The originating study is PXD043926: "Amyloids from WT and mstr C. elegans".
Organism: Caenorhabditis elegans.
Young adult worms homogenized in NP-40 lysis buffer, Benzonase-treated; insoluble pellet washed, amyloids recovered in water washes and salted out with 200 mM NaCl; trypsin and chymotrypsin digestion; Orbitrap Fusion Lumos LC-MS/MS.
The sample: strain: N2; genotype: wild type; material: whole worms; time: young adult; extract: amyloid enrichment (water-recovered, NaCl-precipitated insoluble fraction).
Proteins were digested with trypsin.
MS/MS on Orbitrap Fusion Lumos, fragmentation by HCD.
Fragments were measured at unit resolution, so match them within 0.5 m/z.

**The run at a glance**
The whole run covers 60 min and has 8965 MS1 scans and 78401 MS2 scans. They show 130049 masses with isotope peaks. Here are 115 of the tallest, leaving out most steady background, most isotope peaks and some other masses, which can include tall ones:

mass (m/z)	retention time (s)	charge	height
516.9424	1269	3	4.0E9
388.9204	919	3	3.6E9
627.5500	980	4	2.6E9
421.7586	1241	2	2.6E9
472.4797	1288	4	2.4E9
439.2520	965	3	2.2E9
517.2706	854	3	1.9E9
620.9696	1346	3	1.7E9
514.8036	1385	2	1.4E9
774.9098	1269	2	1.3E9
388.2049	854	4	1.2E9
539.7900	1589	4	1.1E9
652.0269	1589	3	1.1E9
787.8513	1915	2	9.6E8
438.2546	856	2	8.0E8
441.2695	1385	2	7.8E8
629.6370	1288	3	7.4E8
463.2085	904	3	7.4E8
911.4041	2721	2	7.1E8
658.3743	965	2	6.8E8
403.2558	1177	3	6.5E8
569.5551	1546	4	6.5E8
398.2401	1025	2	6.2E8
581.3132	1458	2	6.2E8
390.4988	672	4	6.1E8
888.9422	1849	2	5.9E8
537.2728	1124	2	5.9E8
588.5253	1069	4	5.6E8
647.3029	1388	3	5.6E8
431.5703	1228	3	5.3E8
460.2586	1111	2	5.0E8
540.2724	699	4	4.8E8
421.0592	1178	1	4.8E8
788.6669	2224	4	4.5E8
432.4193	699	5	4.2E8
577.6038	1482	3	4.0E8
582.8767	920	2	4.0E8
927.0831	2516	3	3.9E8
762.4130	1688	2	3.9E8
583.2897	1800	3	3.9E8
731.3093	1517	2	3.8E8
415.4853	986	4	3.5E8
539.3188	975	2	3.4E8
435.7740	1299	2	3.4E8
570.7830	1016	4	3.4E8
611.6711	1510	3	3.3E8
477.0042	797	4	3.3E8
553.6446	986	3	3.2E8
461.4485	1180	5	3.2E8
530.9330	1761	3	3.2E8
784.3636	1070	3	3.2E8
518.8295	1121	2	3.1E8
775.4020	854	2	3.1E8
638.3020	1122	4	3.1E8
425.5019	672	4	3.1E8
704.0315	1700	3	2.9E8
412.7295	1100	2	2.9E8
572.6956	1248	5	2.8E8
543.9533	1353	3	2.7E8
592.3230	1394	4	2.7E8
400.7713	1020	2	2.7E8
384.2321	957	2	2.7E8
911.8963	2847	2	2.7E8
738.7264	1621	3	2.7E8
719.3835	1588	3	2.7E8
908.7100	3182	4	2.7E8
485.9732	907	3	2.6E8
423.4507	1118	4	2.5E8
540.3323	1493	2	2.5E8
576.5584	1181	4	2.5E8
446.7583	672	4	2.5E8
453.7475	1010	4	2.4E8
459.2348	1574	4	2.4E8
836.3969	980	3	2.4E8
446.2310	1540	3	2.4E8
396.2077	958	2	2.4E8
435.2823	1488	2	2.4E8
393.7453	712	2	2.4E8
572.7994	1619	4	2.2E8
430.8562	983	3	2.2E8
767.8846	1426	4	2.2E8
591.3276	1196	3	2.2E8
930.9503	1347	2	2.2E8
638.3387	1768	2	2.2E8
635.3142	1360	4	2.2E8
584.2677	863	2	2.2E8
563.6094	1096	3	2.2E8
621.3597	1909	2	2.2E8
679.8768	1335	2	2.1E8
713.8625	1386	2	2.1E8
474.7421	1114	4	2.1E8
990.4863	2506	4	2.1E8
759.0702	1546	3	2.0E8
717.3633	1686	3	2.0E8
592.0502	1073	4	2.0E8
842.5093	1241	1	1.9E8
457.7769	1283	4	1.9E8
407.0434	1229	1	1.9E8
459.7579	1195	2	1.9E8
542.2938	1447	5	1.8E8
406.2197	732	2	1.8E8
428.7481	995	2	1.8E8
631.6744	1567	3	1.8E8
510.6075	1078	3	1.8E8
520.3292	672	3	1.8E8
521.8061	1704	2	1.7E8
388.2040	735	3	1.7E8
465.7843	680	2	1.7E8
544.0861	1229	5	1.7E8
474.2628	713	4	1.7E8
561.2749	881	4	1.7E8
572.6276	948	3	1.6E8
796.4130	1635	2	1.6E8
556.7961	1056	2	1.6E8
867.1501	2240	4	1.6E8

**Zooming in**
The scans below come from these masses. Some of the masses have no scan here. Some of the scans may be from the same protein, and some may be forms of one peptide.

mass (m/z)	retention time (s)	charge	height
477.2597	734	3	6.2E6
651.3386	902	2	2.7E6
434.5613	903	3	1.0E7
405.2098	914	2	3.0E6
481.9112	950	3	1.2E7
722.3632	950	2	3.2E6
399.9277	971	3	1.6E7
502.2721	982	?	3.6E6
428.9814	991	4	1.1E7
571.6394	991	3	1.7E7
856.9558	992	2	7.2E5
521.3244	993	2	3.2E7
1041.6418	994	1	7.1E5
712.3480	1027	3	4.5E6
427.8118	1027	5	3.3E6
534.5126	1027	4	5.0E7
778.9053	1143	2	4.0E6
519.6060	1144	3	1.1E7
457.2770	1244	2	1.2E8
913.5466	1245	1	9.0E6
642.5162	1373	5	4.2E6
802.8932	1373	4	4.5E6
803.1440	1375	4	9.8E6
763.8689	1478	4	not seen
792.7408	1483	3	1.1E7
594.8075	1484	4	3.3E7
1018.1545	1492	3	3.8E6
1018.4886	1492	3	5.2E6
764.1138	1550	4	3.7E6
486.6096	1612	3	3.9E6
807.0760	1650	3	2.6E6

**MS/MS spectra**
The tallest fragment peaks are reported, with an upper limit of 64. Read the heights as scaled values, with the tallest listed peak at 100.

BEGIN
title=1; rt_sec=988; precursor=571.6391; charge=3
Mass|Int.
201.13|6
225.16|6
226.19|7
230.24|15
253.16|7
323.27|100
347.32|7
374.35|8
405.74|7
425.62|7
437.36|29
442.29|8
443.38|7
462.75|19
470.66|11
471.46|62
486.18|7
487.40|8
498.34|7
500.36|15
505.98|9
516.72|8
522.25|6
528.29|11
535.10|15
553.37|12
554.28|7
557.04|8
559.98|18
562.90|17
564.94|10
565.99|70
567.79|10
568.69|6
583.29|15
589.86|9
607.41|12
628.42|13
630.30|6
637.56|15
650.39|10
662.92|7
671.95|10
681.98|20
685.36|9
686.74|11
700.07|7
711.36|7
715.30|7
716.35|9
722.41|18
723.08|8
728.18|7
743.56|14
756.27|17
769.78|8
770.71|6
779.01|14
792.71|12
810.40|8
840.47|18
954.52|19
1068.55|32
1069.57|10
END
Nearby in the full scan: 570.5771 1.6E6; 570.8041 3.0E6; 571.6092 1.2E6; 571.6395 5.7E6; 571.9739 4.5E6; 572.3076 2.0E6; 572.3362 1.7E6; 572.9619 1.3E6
Best match: IRAIEQELDGEQRR
Match confidence: 99%
Matched peaks: {"y3^2": 230.24, "y10^2": 630.30, "y11^2": 686.74, "y12^2": 722.41, "b5": 583.29, "b6": 711.36, "b7": 840.47, "b9": 1068.55, "b9^2": 535.10, "b13^2": 769.78, "y3-NH3": 442.29, "b2-NH3": 253.16, "y5^2 or b3-H2O": 323.27, "y7^2 or b4-NH3": 437.36, "b9 M+1": 1069.57}

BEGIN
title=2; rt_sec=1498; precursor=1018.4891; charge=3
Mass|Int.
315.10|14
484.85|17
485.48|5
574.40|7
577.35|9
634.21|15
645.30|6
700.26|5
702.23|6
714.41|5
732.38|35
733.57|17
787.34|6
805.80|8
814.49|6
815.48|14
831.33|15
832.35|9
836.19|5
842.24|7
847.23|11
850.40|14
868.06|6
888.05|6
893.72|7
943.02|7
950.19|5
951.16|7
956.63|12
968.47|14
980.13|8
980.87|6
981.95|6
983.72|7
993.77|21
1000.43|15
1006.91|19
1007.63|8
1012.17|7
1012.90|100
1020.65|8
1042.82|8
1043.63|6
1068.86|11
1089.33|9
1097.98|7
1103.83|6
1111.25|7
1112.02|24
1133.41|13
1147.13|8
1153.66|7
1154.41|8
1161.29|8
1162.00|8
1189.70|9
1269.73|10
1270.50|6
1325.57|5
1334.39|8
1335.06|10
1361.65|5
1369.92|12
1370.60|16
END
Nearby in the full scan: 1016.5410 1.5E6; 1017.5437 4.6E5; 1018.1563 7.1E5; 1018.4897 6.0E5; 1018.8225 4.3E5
Best match: NAEAEC(+57.02)IELREQNNDLNAHVSALTGQR as its M+1 isotope
Match confidence: 99%
Matched peaks: {"y5": 574.40, "y6": 645.30, "y7": 732.38, "y8": 831.33, "y9": 968.47, "y9^2": 484.85, "y11": 1153.66, "y11^2": 577.35, "y19^2": 1068.86, "y20^2": 1133.41, "y21^2": 1189.70, "y22^2": 1269.73, "y23^2": 1334.39, "y24^2": 1369.92, "y25^3": 956.63, "y26^3": 980.13, "b3": 315.10, "b17^2": 1007.63, "b20^2": 1161.29, "y7-H2O": 714.41, "y8-NH3": 814.49, "y7 M+1": 733.57, "y8 M+1": 832.35}

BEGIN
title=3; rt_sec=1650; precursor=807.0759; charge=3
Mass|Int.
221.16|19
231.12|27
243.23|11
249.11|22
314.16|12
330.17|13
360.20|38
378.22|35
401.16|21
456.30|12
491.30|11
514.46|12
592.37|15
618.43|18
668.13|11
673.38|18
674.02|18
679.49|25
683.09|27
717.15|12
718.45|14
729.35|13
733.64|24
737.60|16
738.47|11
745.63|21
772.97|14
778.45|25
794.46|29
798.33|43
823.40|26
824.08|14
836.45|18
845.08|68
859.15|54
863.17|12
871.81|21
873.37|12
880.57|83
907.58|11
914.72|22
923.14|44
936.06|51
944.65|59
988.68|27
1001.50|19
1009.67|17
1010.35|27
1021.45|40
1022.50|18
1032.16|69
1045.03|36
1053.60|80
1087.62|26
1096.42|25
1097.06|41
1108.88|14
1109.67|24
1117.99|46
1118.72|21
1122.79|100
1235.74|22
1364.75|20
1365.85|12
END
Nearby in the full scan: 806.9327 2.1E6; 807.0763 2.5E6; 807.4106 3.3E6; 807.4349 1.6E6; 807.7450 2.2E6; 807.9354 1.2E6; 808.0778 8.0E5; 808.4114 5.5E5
Best match: ALESMQATLEAETK(+43.01)QKEEALR
Match confidence: 50%
Matched peaks: {"y7": 873.37, "y11^2": 673.38, "y13^2": 794.46, "y14^2": 845.08, "y15^2": 880.57, "y16^2": 944.65, "y17^2": 1010.35, "y18^2": 1053.60, "y19^2": 1117.99, "b3": 314.16, "b4": 401.16, "b20^2": 1122.79, "b13-H2O^2": 679.49, "y6 or y19^3": 745.63}

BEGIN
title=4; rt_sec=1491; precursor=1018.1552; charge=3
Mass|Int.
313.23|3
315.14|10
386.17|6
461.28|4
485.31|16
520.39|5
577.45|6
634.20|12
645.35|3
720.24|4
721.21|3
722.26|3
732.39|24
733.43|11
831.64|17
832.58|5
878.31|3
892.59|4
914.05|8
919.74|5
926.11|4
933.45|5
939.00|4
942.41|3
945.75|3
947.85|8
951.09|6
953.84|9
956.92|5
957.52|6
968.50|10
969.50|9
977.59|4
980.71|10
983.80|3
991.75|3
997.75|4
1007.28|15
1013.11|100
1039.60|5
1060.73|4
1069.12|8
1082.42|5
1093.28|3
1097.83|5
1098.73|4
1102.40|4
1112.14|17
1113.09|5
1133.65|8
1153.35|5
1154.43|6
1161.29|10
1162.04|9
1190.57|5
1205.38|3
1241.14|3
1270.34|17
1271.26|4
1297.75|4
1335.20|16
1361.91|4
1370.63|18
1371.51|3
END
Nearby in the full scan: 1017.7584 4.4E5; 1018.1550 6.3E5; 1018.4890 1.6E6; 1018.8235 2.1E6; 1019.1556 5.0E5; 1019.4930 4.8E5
Best match: NAEAEC(+57.02)IELREQNNDLNAHVSALTGQR
Match confidence: 90%
Matched peaks: {"y4": 461.28, "y6": 645.35, "y7": 732.39, "y8": 831.64, "y9": 968.50, "y10": 1039.60, "y10^2": 520.39, "y11^2": 577.45, "b3": 315.14, "b4": 386.17, "b17^2": 1007.28, "b20^2": 1161.29, "y7 M+1": 733.43, "y8 M+1": 832.58}

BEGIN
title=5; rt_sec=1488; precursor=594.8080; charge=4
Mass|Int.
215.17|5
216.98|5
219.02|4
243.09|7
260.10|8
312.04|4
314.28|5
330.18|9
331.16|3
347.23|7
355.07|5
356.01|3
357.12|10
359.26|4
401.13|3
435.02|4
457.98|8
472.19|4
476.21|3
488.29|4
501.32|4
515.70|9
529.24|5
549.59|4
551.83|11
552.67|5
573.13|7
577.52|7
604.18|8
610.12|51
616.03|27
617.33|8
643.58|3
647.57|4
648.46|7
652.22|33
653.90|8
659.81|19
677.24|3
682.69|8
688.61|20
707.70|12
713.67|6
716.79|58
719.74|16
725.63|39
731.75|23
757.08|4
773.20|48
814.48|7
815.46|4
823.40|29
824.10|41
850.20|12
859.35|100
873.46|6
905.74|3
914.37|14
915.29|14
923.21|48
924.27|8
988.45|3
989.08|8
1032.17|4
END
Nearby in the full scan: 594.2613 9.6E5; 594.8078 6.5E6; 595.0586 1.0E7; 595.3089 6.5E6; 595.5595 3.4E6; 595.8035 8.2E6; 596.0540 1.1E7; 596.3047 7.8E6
Best match: ALESMQATLEAETKQKEEALR
Match confidence: 99%
Matched peaks: {"y3": 359.26, "y4": 488.29, "y5": 617.33, "y7": 873.46, "y9^2": 551.83, "y11^2": 652.22, "y12^2": 716.79, "y13^2": 773.20, "y13^3": 515.70, "y14^2": 823.40, "y15^2": 859.35, "y16^2": 923.21, "y17^2": 988.45, "y18^2": 1032.17, "y19^3": 731.75, "b3": 314.28, "b4": 401.13, "y15-H2O^2": 850.20, "y16^3 or y10^2": 616.03, "b13^2 or y18^3": 688.61}

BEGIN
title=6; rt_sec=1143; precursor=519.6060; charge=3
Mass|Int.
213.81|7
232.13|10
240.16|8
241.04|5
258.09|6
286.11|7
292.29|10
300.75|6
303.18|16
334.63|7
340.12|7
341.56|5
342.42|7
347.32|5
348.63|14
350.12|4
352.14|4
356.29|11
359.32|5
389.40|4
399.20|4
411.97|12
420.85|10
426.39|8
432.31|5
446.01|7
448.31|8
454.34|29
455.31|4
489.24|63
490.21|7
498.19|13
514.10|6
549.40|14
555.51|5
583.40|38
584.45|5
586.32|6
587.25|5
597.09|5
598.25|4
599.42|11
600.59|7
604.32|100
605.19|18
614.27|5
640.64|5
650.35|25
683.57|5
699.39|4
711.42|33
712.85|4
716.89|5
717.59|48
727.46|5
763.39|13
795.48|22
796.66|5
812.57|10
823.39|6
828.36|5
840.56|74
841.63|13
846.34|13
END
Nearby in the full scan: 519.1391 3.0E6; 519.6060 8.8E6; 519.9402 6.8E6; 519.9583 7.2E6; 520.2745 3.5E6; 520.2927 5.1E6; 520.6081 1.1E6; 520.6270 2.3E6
Against scan 1, the neutral mass is about 156.10 Da lighter. Recurring here: that scan's b5, b6 and b7.
Best match: IRAIEQELDGEQR
Match confidence: 99%
Matched peaks: {"y2": 303.18, "y3": 432.31, "y4": 489.24, "y5": 604.32, "y6^2": 359.32, "y7": 846.34, "b4": 454.34, "b5": 583.40, "b5^2": 292.29, "b6": 711.42, "b6^2": 356.29, "b7": 840.56, "b7^2": 420.85, "y5-H2O": 586.32, "y6-H2O": 699.39, "b7-H2O^2": 411.97, "b4 M+1": 455.31, "y4 M+1": 490.21, "b5 M+1": 584.45, "y5 M+1": 605.19, "b7 M+1": 841.63}

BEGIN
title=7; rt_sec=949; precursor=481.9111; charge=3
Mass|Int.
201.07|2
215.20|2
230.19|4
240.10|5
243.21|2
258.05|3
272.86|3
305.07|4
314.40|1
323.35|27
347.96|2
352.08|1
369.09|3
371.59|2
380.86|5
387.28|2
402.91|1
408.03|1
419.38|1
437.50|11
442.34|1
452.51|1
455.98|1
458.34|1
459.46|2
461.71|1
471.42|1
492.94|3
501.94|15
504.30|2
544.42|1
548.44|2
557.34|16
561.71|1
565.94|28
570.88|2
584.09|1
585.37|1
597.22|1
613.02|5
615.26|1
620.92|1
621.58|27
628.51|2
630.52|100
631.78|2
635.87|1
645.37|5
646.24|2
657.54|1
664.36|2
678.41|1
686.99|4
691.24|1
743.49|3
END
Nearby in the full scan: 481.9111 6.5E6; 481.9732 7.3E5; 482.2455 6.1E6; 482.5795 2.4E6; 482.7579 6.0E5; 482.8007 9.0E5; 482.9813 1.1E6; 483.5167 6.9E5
Relative to scan 1, the neutral mass is about 269.18 Da lighter. Recurring here: that scan's y3^2, y10^2 and y11^2.
Best match: AIEQELDGEQRR
Match confidence: 99%
Matched peaks: {"y3^2": 230.19, "y5": 645.37, "y5^2": 323.35, "y6^2": 380.86, "y7^2": 437.50, "y8^2": 501.94, "y9^2": 565.94, "y10^2": 630.52, "y11^2": 686.99, "y10-H2O^2": 621.58, "y5 M+1": 646.24}

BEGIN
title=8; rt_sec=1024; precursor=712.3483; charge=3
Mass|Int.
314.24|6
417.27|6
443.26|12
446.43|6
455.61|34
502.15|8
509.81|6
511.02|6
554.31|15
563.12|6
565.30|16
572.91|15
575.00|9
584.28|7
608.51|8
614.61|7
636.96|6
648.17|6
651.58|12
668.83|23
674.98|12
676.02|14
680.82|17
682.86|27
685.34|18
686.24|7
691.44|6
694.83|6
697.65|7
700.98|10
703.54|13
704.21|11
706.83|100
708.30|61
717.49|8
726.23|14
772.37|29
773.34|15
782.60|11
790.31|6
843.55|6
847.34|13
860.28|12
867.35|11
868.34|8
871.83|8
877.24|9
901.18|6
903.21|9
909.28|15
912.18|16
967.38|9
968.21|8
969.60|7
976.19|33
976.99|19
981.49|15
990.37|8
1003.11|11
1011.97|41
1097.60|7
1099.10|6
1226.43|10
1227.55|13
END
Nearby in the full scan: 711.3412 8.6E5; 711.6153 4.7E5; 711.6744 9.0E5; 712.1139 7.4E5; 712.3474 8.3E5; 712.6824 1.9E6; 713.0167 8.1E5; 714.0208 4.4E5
Best match: LAEELRQEQEHSMHIER
Match confidence: 99%
Matched peaks: {"y3": 417.27, "y4": 554.31, "y5": 685.34, "y6": 772.37, "y7": 909.28, "y12^2": 790.31, "y13^2": 847.34, "y13^3": 565.30, "y15^2": 976.19, "y16^2": 1011.97, "y16^3": 674.98, "b3": 314.24, "b4": 443.26, "b8": 969.60, "b9": 1097.60, "b10": 1226.43, "b12^2": 726.23, "b14^2": 860.28, "y9-H2O^2": 575.00, "y11-H2O^2": 703.54, "b13-H2O^2": 782.60, "b11^3 or y7^2": 455.61, "y5 M+1": 686.24, "y6 M+1": 773.34}

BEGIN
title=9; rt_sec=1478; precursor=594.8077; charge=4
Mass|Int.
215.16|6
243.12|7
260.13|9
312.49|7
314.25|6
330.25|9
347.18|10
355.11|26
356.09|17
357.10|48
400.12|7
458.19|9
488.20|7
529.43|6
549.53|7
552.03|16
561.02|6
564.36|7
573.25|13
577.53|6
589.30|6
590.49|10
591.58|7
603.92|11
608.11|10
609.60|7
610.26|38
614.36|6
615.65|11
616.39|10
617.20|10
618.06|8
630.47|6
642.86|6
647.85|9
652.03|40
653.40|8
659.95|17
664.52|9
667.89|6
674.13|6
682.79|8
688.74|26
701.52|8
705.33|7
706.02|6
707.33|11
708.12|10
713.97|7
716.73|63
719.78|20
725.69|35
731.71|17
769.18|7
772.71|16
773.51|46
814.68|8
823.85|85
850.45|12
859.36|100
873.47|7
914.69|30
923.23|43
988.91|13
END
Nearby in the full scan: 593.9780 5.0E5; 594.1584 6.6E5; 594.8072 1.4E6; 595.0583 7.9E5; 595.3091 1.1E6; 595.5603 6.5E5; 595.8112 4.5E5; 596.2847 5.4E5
Same precursor as scan 5 and at about the same time. Recurring here: that scan's y9^2, y11^2, y12^2, y14^2, y15^2, y16^2, y17^2 and y19^3.
Best match: ALESMQATLEAETKQKEEALR
Match confidence: 99%
Matched peaks: {"y4": 488.20, "y5": 617.20, "y7": 873.47, "y9^2": 552.03, "y10^2": 616.39, "y11^2": 652.03, "y12^2": 716.73, "y14^2": 823.85, "y15^2": 859.36, "y16^2": 923.23, "y17^2": 988.91, "y19^3": 731.71, "b3": 314.25, "b11-H2O^2": 564.36, "b11^2 or y15^3": 573.25, "b13^2 or y18^3": 688.74, "precursor-H2O^4": 590.49}

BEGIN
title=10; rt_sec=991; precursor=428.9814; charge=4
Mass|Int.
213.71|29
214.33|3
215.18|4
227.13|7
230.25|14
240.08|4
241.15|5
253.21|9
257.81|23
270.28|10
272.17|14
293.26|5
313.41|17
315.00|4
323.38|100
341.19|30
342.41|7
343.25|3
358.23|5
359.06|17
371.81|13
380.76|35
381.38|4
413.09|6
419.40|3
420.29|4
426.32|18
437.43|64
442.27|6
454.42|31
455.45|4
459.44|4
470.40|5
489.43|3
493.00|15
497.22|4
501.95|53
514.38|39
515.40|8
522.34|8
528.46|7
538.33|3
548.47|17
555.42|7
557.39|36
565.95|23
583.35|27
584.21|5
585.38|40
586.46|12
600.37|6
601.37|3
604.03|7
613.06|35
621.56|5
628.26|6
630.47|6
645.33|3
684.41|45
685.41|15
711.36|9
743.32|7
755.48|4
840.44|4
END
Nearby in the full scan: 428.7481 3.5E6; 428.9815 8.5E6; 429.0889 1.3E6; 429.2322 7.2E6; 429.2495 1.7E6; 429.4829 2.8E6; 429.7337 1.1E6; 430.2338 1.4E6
The same neutral mass as scan 1, in a different charge state and at about the same time. The peaks in common include scan 1's b5, b6, b7, y3^2 and y10^2.
Best match: IRAIEQELDGEQRR
Match confidence: 99%
Matched peaks: {"y3^2": 230.25, "y5": 645.33, "y5^2": 323.38, "y6^2": 380.76, "y7^2": 437.43, "y8^2": 501.95, "y9^2": 565.95, "y10^2": 630.47, "b2": 270.28, "b3": 341.19, "b4": 454.42, "b5": 583.35, "b6": 711.36, "b7": 840.44, "y3-NH3": 442.27, "b2-NH3": 253.21, "a4": 426.32, "b4 M+1": 455.45, "b5 M+1": 584.21}

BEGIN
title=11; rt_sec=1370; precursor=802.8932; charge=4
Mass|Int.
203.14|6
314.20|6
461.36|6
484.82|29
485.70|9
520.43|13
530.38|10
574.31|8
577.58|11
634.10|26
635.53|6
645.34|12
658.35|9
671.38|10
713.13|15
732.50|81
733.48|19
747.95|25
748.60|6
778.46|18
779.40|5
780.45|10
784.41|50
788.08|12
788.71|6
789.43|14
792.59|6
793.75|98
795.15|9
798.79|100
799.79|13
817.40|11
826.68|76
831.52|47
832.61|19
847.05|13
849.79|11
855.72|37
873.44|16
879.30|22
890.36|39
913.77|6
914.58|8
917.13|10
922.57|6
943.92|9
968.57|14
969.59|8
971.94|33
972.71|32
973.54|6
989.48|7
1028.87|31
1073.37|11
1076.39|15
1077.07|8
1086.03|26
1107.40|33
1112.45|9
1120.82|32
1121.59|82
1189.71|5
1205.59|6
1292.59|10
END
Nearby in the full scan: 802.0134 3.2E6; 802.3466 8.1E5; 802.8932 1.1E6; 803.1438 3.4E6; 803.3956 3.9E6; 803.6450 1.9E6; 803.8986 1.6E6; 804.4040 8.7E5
Compared with scan 4, the neutral mass is about 156.10 Da heavier. Recurring here: scan 4's y4, y6, y7, y8, y9, y10^2 and y11^2.
Best match: RNAEAEC(+57.02)IELREQNNDLNAHVSALTGQR
Match confidence: 99%
Matched peaks: {"y4": 461.36, "y5": 574.31, "y6": 645.34, "y7": 732.50, "y8": 831.52, "y9": 968.57, "y9^2": 484.82, "y10^2": 520.43, "y11^2": 577.58, "y12^2": 634.10, "y14^2": 748.60, "y19^3": 713.13, "y22^3": 847.05, "y24^3": 913.77, "b6": 671.38, "b9": 1073.37, "b15^2": 914.58, "b16^2": 971.94, "b17^2": 1028.87, "b19^2": 1120.82, "b21^3": 826.68, "b22^3": 855.72, "b23^3": 879.30, "b24^3": 917.13, "a3": 314.20, "y21^3 or b20^3": 793.75, "precursor-H2O^4": 798.79, "y7 M+1": 733.48, "y8 M+1": 832.61, "y9 M+1": 969.59}

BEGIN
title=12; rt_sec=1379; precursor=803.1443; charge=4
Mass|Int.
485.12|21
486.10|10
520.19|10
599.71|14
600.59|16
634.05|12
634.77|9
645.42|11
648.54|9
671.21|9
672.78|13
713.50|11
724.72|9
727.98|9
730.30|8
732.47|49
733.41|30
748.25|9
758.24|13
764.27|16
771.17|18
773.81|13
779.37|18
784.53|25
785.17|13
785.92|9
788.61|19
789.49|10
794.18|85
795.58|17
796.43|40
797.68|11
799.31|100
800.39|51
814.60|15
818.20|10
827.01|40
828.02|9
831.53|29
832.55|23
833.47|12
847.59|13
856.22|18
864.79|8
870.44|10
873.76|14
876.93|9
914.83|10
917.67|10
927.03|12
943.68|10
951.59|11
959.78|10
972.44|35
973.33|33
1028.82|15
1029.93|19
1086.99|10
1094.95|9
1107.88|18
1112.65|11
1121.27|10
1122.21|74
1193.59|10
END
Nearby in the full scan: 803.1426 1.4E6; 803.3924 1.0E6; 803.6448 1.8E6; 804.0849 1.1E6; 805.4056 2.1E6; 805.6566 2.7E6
Best match: RNAEAEC(+57.02)IELREQNNDLNAHVSALTGQR as its M+1 isotope
Match confidence: 85%
Matched peaks: {"y6": 645.42, "y7": 732.47, "b16^2": 972.44, "b17^2": 1028.82, "b19^2": 1121.27, "y9-NH3": 951.59, "y8 or b7": 831.53, "y7 M+1": 733.41}

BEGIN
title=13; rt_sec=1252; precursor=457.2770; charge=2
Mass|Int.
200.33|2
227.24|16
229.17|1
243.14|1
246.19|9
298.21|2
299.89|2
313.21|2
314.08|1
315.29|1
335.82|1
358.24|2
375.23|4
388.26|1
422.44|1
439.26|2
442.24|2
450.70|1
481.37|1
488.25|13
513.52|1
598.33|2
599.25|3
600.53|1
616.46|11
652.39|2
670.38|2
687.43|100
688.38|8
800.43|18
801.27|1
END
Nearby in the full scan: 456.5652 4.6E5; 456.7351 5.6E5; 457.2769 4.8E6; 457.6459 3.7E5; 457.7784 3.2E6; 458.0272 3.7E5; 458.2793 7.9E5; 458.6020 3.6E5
Best match: IIAQLEAR
Match confidence: 99%
Matched peaks: {"y2": 246.19, "y3": 375.23, "y4": 488.25, "y5": 616.46, "y6": 687.43, "y7": 800.43, "b2": 227.24, "y5-H2O": 598.33, "y5-NH3": 599.25, "y5-H2O^2": 299.89, "y6 M+1": 688.38, "y7 M+1": 801.27}

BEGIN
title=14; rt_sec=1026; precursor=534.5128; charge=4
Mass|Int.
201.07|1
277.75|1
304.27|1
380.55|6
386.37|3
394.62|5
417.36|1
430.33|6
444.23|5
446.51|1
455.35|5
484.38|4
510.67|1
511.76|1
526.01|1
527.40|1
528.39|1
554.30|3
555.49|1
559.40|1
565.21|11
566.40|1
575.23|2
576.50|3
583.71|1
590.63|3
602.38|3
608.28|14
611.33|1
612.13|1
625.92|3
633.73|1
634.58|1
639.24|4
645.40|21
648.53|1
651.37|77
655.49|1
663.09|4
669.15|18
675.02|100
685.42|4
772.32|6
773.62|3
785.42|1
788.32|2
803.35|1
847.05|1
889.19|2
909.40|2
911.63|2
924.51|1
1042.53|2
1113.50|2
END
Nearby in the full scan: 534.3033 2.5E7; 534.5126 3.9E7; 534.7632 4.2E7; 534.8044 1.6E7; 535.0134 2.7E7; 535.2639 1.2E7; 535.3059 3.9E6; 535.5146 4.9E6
The same neutral mass as scan 8, at another charge and at about the same time. Recurring here: that scan's y4, y5, y6, y13^3 and y16^3.
Best match: LAEELRQEQEHSMHIER
Match confidence: 99%
Matched peaks: {"y4": 554.30, "y5": 685.42, "y6": 772.32, "y13^3": 565.21, "y14^3": 608.28, "y15^3": 651.37, "y16^3": 675.02, "b12^3": 484.38, "y10-H2O^2": 639.24, "y15-H2O^3 or y15-NH3^3": 645.40, "y4 M+1": 555.49}

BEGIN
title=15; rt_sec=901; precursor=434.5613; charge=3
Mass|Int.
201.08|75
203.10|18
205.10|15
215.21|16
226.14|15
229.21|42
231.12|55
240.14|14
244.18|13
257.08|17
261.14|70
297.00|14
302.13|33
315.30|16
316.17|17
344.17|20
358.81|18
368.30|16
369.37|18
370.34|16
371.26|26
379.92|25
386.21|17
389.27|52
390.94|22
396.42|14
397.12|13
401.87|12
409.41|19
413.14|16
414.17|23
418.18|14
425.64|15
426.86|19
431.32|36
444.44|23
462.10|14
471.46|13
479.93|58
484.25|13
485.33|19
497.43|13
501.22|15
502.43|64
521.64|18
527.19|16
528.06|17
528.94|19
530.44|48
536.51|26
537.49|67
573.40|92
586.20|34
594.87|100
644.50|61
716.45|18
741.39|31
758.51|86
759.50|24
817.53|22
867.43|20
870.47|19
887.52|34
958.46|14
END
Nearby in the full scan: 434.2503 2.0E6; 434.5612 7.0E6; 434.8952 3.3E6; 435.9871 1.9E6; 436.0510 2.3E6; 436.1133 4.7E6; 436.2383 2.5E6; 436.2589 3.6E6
Best match: LDDAENAALKGGK
Match confidence: 99%
Matched peaks: {"y3": 261.14, "y4": 389.27, "y5": 502.43, "y6": 573.40, "y7": 644.50, "y8": 758.51, "y8^2": 379.92, "y9": 887.52, "y9^2": 444.44, "y10^2": 479.93, "y11^2": 537.49, "y12^2": 594.87, "b2": 229.21, "b3": 344.17, "b10^2": 521.64, "y3-NH3": 244.18, "y5-NH3": 485.33, "y9-NH3": 870.47, "a2": 201.08, "a3": 316.17, "b4-H2O or y12^3": 397.12, "y8 M+1": 759.50}

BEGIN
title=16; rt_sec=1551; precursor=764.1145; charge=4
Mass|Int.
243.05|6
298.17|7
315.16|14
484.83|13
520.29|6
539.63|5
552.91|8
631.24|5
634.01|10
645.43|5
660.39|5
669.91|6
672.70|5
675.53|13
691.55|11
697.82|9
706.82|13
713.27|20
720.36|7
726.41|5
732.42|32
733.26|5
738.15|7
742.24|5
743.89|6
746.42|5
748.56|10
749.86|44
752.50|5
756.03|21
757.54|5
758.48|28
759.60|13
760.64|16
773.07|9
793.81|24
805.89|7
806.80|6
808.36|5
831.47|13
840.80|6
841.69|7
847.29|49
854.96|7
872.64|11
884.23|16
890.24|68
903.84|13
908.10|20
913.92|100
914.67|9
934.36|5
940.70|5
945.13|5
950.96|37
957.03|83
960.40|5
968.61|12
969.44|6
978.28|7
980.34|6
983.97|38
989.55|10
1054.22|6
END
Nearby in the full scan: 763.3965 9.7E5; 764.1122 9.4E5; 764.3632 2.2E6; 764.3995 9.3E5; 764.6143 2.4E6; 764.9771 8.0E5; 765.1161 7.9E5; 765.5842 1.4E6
Compared with scan 4, the neutral mass is about 0.99 Da heavier. Shared peaks include scan 4's b3, y6, y7, y8, y9 and y10^2.
Best match: NAEAEC(+57.02)IELREQN(+0.98)NDLNAHVSALTGQR
Match confidence: 50%
Close rivals: NAEAEC(+57.02)IELREQNN(+0.98)DLNAHVSALTGQR (40%)
Same sequence; the site is what is uncertain.
Matched peaks under the best match: {"y6": 645.43, "y7": 732.42, "y8": 831.47, "y9": 968.61, "y9^2": 484.83, "y10^2": 520.29, "y12^2": 634.01, "y13^2": 691.55, "y14^2": 748.56, "y15^2": 805.89, "y18^3": 675.53, "y20^3": 756.03, "y21^3": 793.81, "y22^3": 847.29, "y23^3": 890.24, "y24^3": 913.92, "y25^3": 957.03, "b3": 315.16, "b16^2": 950.96, "b3-NH3": 298.17, "y19^3 or b12-H2O^2": 713.27, "y7 M+1": 733.26, "y9 M+1": 969.44}

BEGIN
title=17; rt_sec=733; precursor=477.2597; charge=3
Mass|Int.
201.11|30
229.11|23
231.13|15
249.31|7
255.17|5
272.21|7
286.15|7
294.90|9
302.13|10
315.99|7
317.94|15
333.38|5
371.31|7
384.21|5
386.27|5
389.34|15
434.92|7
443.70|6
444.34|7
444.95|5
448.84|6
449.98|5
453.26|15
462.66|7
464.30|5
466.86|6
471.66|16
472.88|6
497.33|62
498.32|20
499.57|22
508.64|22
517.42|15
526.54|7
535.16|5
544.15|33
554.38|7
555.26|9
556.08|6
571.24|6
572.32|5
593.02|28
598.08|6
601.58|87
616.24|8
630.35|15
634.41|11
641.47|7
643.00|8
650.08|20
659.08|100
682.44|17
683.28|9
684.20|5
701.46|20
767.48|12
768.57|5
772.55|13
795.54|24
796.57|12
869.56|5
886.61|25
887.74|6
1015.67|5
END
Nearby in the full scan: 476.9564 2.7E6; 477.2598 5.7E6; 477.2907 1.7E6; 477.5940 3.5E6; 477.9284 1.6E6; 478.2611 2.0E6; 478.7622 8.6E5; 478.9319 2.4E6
Against scan 15, this peptide measures about 128.10 Da heavier. Shared peaks include that scan's b2. Shifted by that mass: that scan's y3 to 389.34 (y4 here), y4 to 517.42 (y5 here), y5 to 630.35 (y6 here), y6 to 701.46 (y7 here), y7 to 772.55 (y8 here).
Best match: LDDAENAALKGGKK
Match confidence: 99%
Matched peaks: {"y4": 389.34, "y5": 517.42, "y6": 630.35, "y7": 701.46, "y8": 772.55, "y9": 886.61, "y9^2": 443.70, "y10": 1015.67, "y10^2": 508.64, "y12^2": 601.58, "y13^2": 659.08, "b2": 229.11, "y4-H2O": 371.31, "y13-H2O^2": 650.08, "a2": 201.11, "b5 or y11^2": 544.15, "precursor-H2O^3": 471.66, "y9 M+1": 887.74}

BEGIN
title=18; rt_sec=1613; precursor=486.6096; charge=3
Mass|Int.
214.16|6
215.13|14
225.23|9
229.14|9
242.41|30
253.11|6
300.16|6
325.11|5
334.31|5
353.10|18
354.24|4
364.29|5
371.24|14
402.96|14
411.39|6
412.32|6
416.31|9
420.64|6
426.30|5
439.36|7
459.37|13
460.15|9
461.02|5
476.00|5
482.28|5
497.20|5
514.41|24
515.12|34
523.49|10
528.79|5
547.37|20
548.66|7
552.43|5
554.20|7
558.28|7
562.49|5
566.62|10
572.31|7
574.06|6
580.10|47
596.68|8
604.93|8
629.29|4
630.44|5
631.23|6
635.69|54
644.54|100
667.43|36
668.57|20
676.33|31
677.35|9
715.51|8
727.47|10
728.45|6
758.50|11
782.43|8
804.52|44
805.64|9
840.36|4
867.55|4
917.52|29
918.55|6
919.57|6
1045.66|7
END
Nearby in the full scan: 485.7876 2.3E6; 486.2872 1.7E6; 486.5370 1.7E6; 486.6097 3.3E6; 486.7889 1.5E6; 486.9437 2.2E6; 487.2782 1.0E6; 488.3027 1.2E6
Best match: GLELQIKEMQIR
Match confidence: 99%
Matched peaks: {"y3": 416.31, "y4": 547.37, "y5": 676.33, "y6": 804.52, "y6^2": 402.96, "y7": 917.52, "y7^2": 459.37, "y8": 1045.66, "y8^2": 523.49, "y9^2": 580.10, "y10^2": 644.54, "b3": 300.16, "b7": 782.43, "y8-H2O^2": 514.41, "y5 M+1": 677.35, "y6 M+1": 805.64, "y7 M+1": 918.55}

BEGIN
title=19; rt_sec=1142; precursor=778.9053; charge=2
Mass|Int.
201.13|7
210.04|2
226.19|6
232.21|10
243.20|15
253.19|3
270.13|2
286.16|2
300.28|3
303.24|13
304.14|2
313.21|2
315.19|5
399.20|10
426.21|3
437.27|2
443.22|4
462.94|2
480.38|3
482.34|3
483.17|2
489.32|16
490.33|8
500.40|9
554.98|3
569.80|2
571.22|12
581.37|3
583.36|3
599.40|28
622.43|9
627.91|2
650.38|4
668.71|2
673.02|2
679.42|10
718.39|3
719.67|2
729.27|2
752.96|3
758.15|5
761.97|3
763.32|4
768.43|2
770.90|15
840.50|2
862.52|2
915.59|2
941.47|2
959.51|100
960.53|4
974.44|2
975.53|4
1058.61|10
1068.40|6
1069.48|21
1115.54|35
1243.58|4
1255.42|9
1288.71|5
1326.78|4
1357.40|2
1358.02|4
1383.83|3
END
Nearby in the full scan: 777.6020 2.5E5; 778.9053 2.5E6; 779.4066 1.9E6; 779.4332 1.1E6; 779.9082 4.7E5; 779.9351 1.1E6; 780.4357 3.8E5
The same neutral mass as scan 6, in a different charge state and at about the same time. Recurring here: that scan's b5, b7, y2 and y4.
Best match: IRAIEQELDGEQR
Match confidence: 90%
Matched peaks: {"y2": 303.24, "y4": 489.32, "b5": 583.36, "b7": 840.50, "b2-NH3": 253.19, "b4-NH3": 437.27, "a3": 313.21}

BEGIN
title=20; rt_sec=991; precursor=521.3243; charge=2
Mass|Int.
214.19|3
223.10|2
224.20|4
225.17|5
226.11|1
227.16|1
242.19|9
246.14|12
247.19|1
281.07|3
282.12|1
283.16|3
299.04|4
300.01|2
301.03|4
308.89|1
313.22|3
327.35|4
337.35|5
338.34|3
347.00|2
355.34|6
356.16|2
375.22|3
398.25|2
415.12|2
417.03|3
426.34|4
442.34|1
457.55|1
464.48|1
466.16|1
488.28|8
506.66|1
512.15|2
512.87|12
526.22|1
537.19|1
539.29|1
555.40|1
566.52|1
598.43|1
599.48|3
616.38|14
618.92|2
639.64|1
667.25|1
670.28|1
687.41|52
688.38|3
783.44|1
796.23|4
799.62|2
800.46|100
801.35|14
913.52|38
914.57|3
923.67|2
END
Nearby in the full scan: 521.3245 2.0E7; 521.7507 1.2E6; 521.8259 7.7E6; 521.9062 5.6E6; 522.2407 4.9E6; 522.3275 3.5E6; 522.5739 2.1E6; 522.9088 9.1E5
Compared with scan 13, this peptide measures about 128.09 Da heavier. Recurring here: scan 13's y2, y3, y4, y5, y6 and y7. Shifted by that mass: that scan's b2 to 355.34 (b3 here).
Best match: KIIAQLEAR
Match confidence: 99%
Matched peaks: {"y2": 246.14, "y3": 375.22, "y4": 488.28, "y5": 616.38, "y6": 687.41, "y7": 800.46, "y8": 913.52, "b2": 242.19, "b3": 355.34, "b4": 426.34, "b2-H2O": 224.20, "b2-NH3": 225.17, "b3-H2O": 337.35, "a2": 214.19, "a3": 327.35, "b3 M+1": 356.16, "y6 M+1": 688.38, "y7 M+1": 801.35, "y8 M+1": 914.57}

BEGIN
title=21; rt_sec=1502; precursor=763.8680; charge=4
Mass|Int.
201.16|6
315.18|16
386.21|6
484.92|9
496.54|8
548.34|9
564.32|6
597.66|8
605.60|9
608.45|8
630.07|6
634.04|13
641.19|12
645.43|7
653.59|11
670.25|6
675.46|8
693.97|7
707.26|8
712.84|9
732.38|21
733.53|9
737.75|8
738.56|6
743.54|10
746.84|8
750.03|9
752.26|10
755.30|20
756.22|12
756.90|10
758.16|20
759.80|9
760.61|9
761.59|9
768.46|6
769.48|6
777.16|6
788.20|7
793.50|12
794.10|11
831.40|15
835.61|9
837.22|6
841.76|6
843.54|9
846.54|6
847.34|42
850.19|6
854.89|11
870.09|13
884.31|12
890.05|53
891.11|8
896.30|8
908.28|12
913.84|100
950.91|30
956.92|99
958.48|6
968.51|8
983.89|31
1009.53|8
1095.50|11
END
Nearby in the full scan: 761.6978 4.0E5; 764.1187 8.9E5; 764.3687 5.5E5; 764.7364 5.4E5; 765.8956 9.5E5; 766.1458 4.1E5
Same neutral mass as scan 4, in a different charge state and at about the same time. Shared peaks include scan 4's b3, b4, y6, y7, y8 and y9.
Best match: NAEAEC(+57.02)IELREQNNDLNAHVSALTGQR
Match confidence: 99%
Matched peaks: {"y6": 645.43, "y7": 732.38, "y8": 831.40, "y9": 968.51, "y9^2": 484.92, "y12^2": 634.04, "y19^3": 712.84, "y21^3": 793.50, "y23^3": 890.05, "y24^3": 913.84, "y25^3": 956.92, "b3": 315.18, "b4": 386.21, "b7": 788.20, "b16^2": 950.91, "y7 M+1": 733.53}

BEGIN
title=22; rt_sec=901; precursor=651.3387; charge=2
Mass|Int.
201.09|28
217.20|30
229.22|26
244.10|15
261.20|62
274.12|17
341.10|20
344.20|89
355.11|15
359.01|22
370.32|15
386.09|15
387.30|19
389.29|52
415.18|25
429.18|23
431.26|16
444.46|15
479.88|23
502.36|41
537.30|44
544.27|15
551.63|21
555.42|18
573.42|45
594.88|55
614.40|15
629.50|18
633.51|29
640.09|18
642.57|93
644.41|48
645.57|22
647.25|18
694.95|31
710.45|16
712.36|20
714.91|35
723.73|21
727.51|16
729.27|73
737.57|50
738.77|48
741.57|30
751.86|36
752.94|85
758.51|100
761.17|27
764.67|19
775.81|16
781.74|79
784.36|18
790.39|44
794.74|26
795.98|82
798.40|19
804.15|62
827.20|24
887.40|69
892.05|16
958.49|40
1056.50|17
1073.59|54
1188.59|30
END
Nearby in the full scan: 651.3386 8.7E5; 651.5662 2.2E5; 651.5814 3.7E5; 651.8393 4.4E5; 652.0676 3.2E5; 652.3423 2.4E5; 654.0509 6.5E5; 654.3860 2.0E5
Same neutral mass as scan 15, at another charge and at about the same time. Shared peaks include scan 15's y6, y7, y8, y9, y9^2, y10^2, y11^2 and y12^2.
Best match: LDDAENAALKGGK
Match confidence: 99%
Matched peaks: {"y3": 261.20, "y4": 389.29, "y5": 502.36, "y6": 573.42, "y7": 644.41, "y8": 758.51, "y9": 887.40, "y9^2": 444.46, "y10": 958.49, "y10^2": 479.88, "y11": 1073.59, "y11^2": 537.30, "y12": 1188.59, "y12^2": 594.88, "b2": 229.22, "b3": 344.20, "b4": 415.18, "b5": 544.27, "b7": 729.27, "y3-NH3": 244.10, "y6-H2O": 555.42, "b7-NH3": 712.36, "a2": 201.09, "a4": 387.30, "precursor-H2O^2": 642.57, "y7 M+1": 645.57}

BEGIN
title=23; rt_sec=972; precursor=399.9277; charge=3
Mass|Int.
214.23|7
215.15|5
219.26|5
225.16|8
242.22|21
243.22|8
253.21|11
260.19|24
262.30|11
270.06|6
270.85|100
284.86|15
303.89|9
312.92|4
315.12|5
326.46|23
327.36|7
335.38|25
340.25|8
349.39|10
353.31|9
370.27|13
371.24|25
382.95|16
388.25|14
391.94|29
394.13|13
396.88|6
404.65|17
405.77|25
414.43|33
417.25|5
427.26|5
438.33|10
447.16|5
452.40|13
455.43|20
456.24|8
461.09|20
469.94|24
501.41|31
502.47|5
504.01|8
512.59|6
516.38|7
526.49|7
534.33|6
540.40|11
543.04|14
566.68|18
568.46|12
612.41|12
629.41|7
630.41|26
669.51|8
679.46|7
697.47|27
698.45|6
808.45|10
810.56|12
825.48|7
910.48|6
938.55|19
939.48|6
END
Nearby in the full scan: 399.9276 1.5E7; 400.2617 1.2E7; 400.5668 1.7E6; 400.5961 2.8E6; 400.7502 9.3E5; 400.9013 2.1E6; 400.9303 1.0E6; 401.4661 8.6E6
Best match: IRKGLELQIK
Match confidence: 99%
Matched peaks: {"y2": 260.19, "y3": 388.25, "y4": 501.41, "y5": 630.41, "y9^2": 543.04, "b4": 455.43, "b5": 568.46, "b5^2": 284.86, "b6": 697.47, "b6^2": 349.39, "b7": 810.56, "b7^2": 405.77, "b7^3": 270.85, "b8": 938.55, "b8^2": 469.94, "b9^2": 526.49, "y3-NH3": 371.24, "y5-H2O": 612.41, "y7-H2O^2": 391.94, "b2-NH3": 253.21, "b4-NH3": 438.33, "b6-H2O": 679.46, "b6-H2O^2": 340.25, "b7-H2O^2": 396.88, "a2 or y2-H2O": 242.22, "a3 or y3-H2O": 370.27, "precursor-H2O^3": 394.13, "b4 M+1": 456.24, "y4 M+1": 502.47, "b6 M+1": 698.45, "b8 M+1": 939.48}

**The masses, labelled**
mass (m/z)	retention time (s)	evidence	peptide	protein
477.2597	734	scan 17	LDDAENAALKGGKK	myo-3
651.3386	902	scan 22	LDDAENAALKGGK	myo-3
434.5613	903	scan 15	LDDAENAALKGGK	myo-3
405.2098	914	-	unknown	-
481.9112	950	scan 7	AIEQELDGEQRR	myo-3
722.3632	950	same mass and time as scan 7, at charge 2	AIEQELDGEQRR	myo-3
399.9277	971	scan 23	IRKGLELQIK	myo-3
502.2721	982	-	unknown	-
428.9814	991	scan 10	IRAIEQELDGEQRR	myo-3
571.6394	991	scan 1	IRAIEQELDGEQRR	myo-3
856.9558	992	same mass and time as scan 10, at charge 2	IRAIEQELDGEQRR	myo-3
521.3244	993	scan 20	KIIAQLEAR	myo-3
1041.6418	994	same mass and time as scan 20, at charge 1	KIIAQLEAR	myo-3
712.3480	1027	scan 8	LAEELRQEQEHSMHIER	myo-3
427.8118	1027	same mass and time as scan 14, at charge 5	LAEELRQEQEHSMHIER	myo-3
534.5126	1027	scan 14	LAEELRQEQEHSMHIER	myo-3
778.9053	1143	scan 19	IRAIEQELDGEQR	myo-3
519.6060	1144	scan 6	IRAIEQELDGEQR	myo-3
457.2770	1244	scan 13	IIAQLEAR	myo-3
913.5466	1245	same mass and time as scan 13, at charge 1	IIAQLEAR	myo-3
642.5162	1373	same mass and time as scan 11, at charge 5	RNAEAEC(+57.02)IELREQNNDLNAHVSALTGQR	myo-3
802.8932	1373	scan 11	RNAEAEC(+57.02)IELREQNNDLNAHVSALTGQR	myo-3
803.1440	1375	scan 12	RNAEAEC(+57.02)IELREQNNDLNAHVSALTGQR as its M+1 isotope	myo-3
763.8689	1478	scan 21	NAEAEC(+57.02)IELREQNNDLNAHVSALTGQR	myo-3
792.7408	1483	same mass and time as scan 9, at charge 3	ALESMQATLEAETKQKEEALR	myo-3
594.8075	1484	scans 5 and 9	ALESMQATLEAETKQKEEALR	myo-3
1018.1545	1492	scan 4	NAEAEC(+57.02)IELREQNNDLNAHVSALTGQR	myo-3
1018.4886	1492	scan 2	NAEAEC(+57.02)IELREQNNDLNAHVSALTGQR as its M+1 isotope	myo-3
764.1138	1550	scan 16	NAEAEC(+57.02)IELREQN(+0.98)NDLNAHVSALTGQR (site uncertain)	myo-3
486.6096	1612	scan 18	GLELQIKEMQIR	myo-3
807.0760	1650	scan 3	ALESMQATLEAETK(+43.01)QKEEALR (only a guess)	myo-3, if the peptide is right

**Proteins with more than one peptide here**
- Scans 1, 2, 4, 5, 6, 7, 8, 9, 10, 11, 12, 13, 14, 15, 16, 17, 18, 19, 20, 21, 22 and 23: 13 peptides of Myosin-3 (myo-3, P12844). These scans cover residues 1606-1626, 1713-1740 and 1778-1845 of its 1969 residues. Scan 3 may belong here too.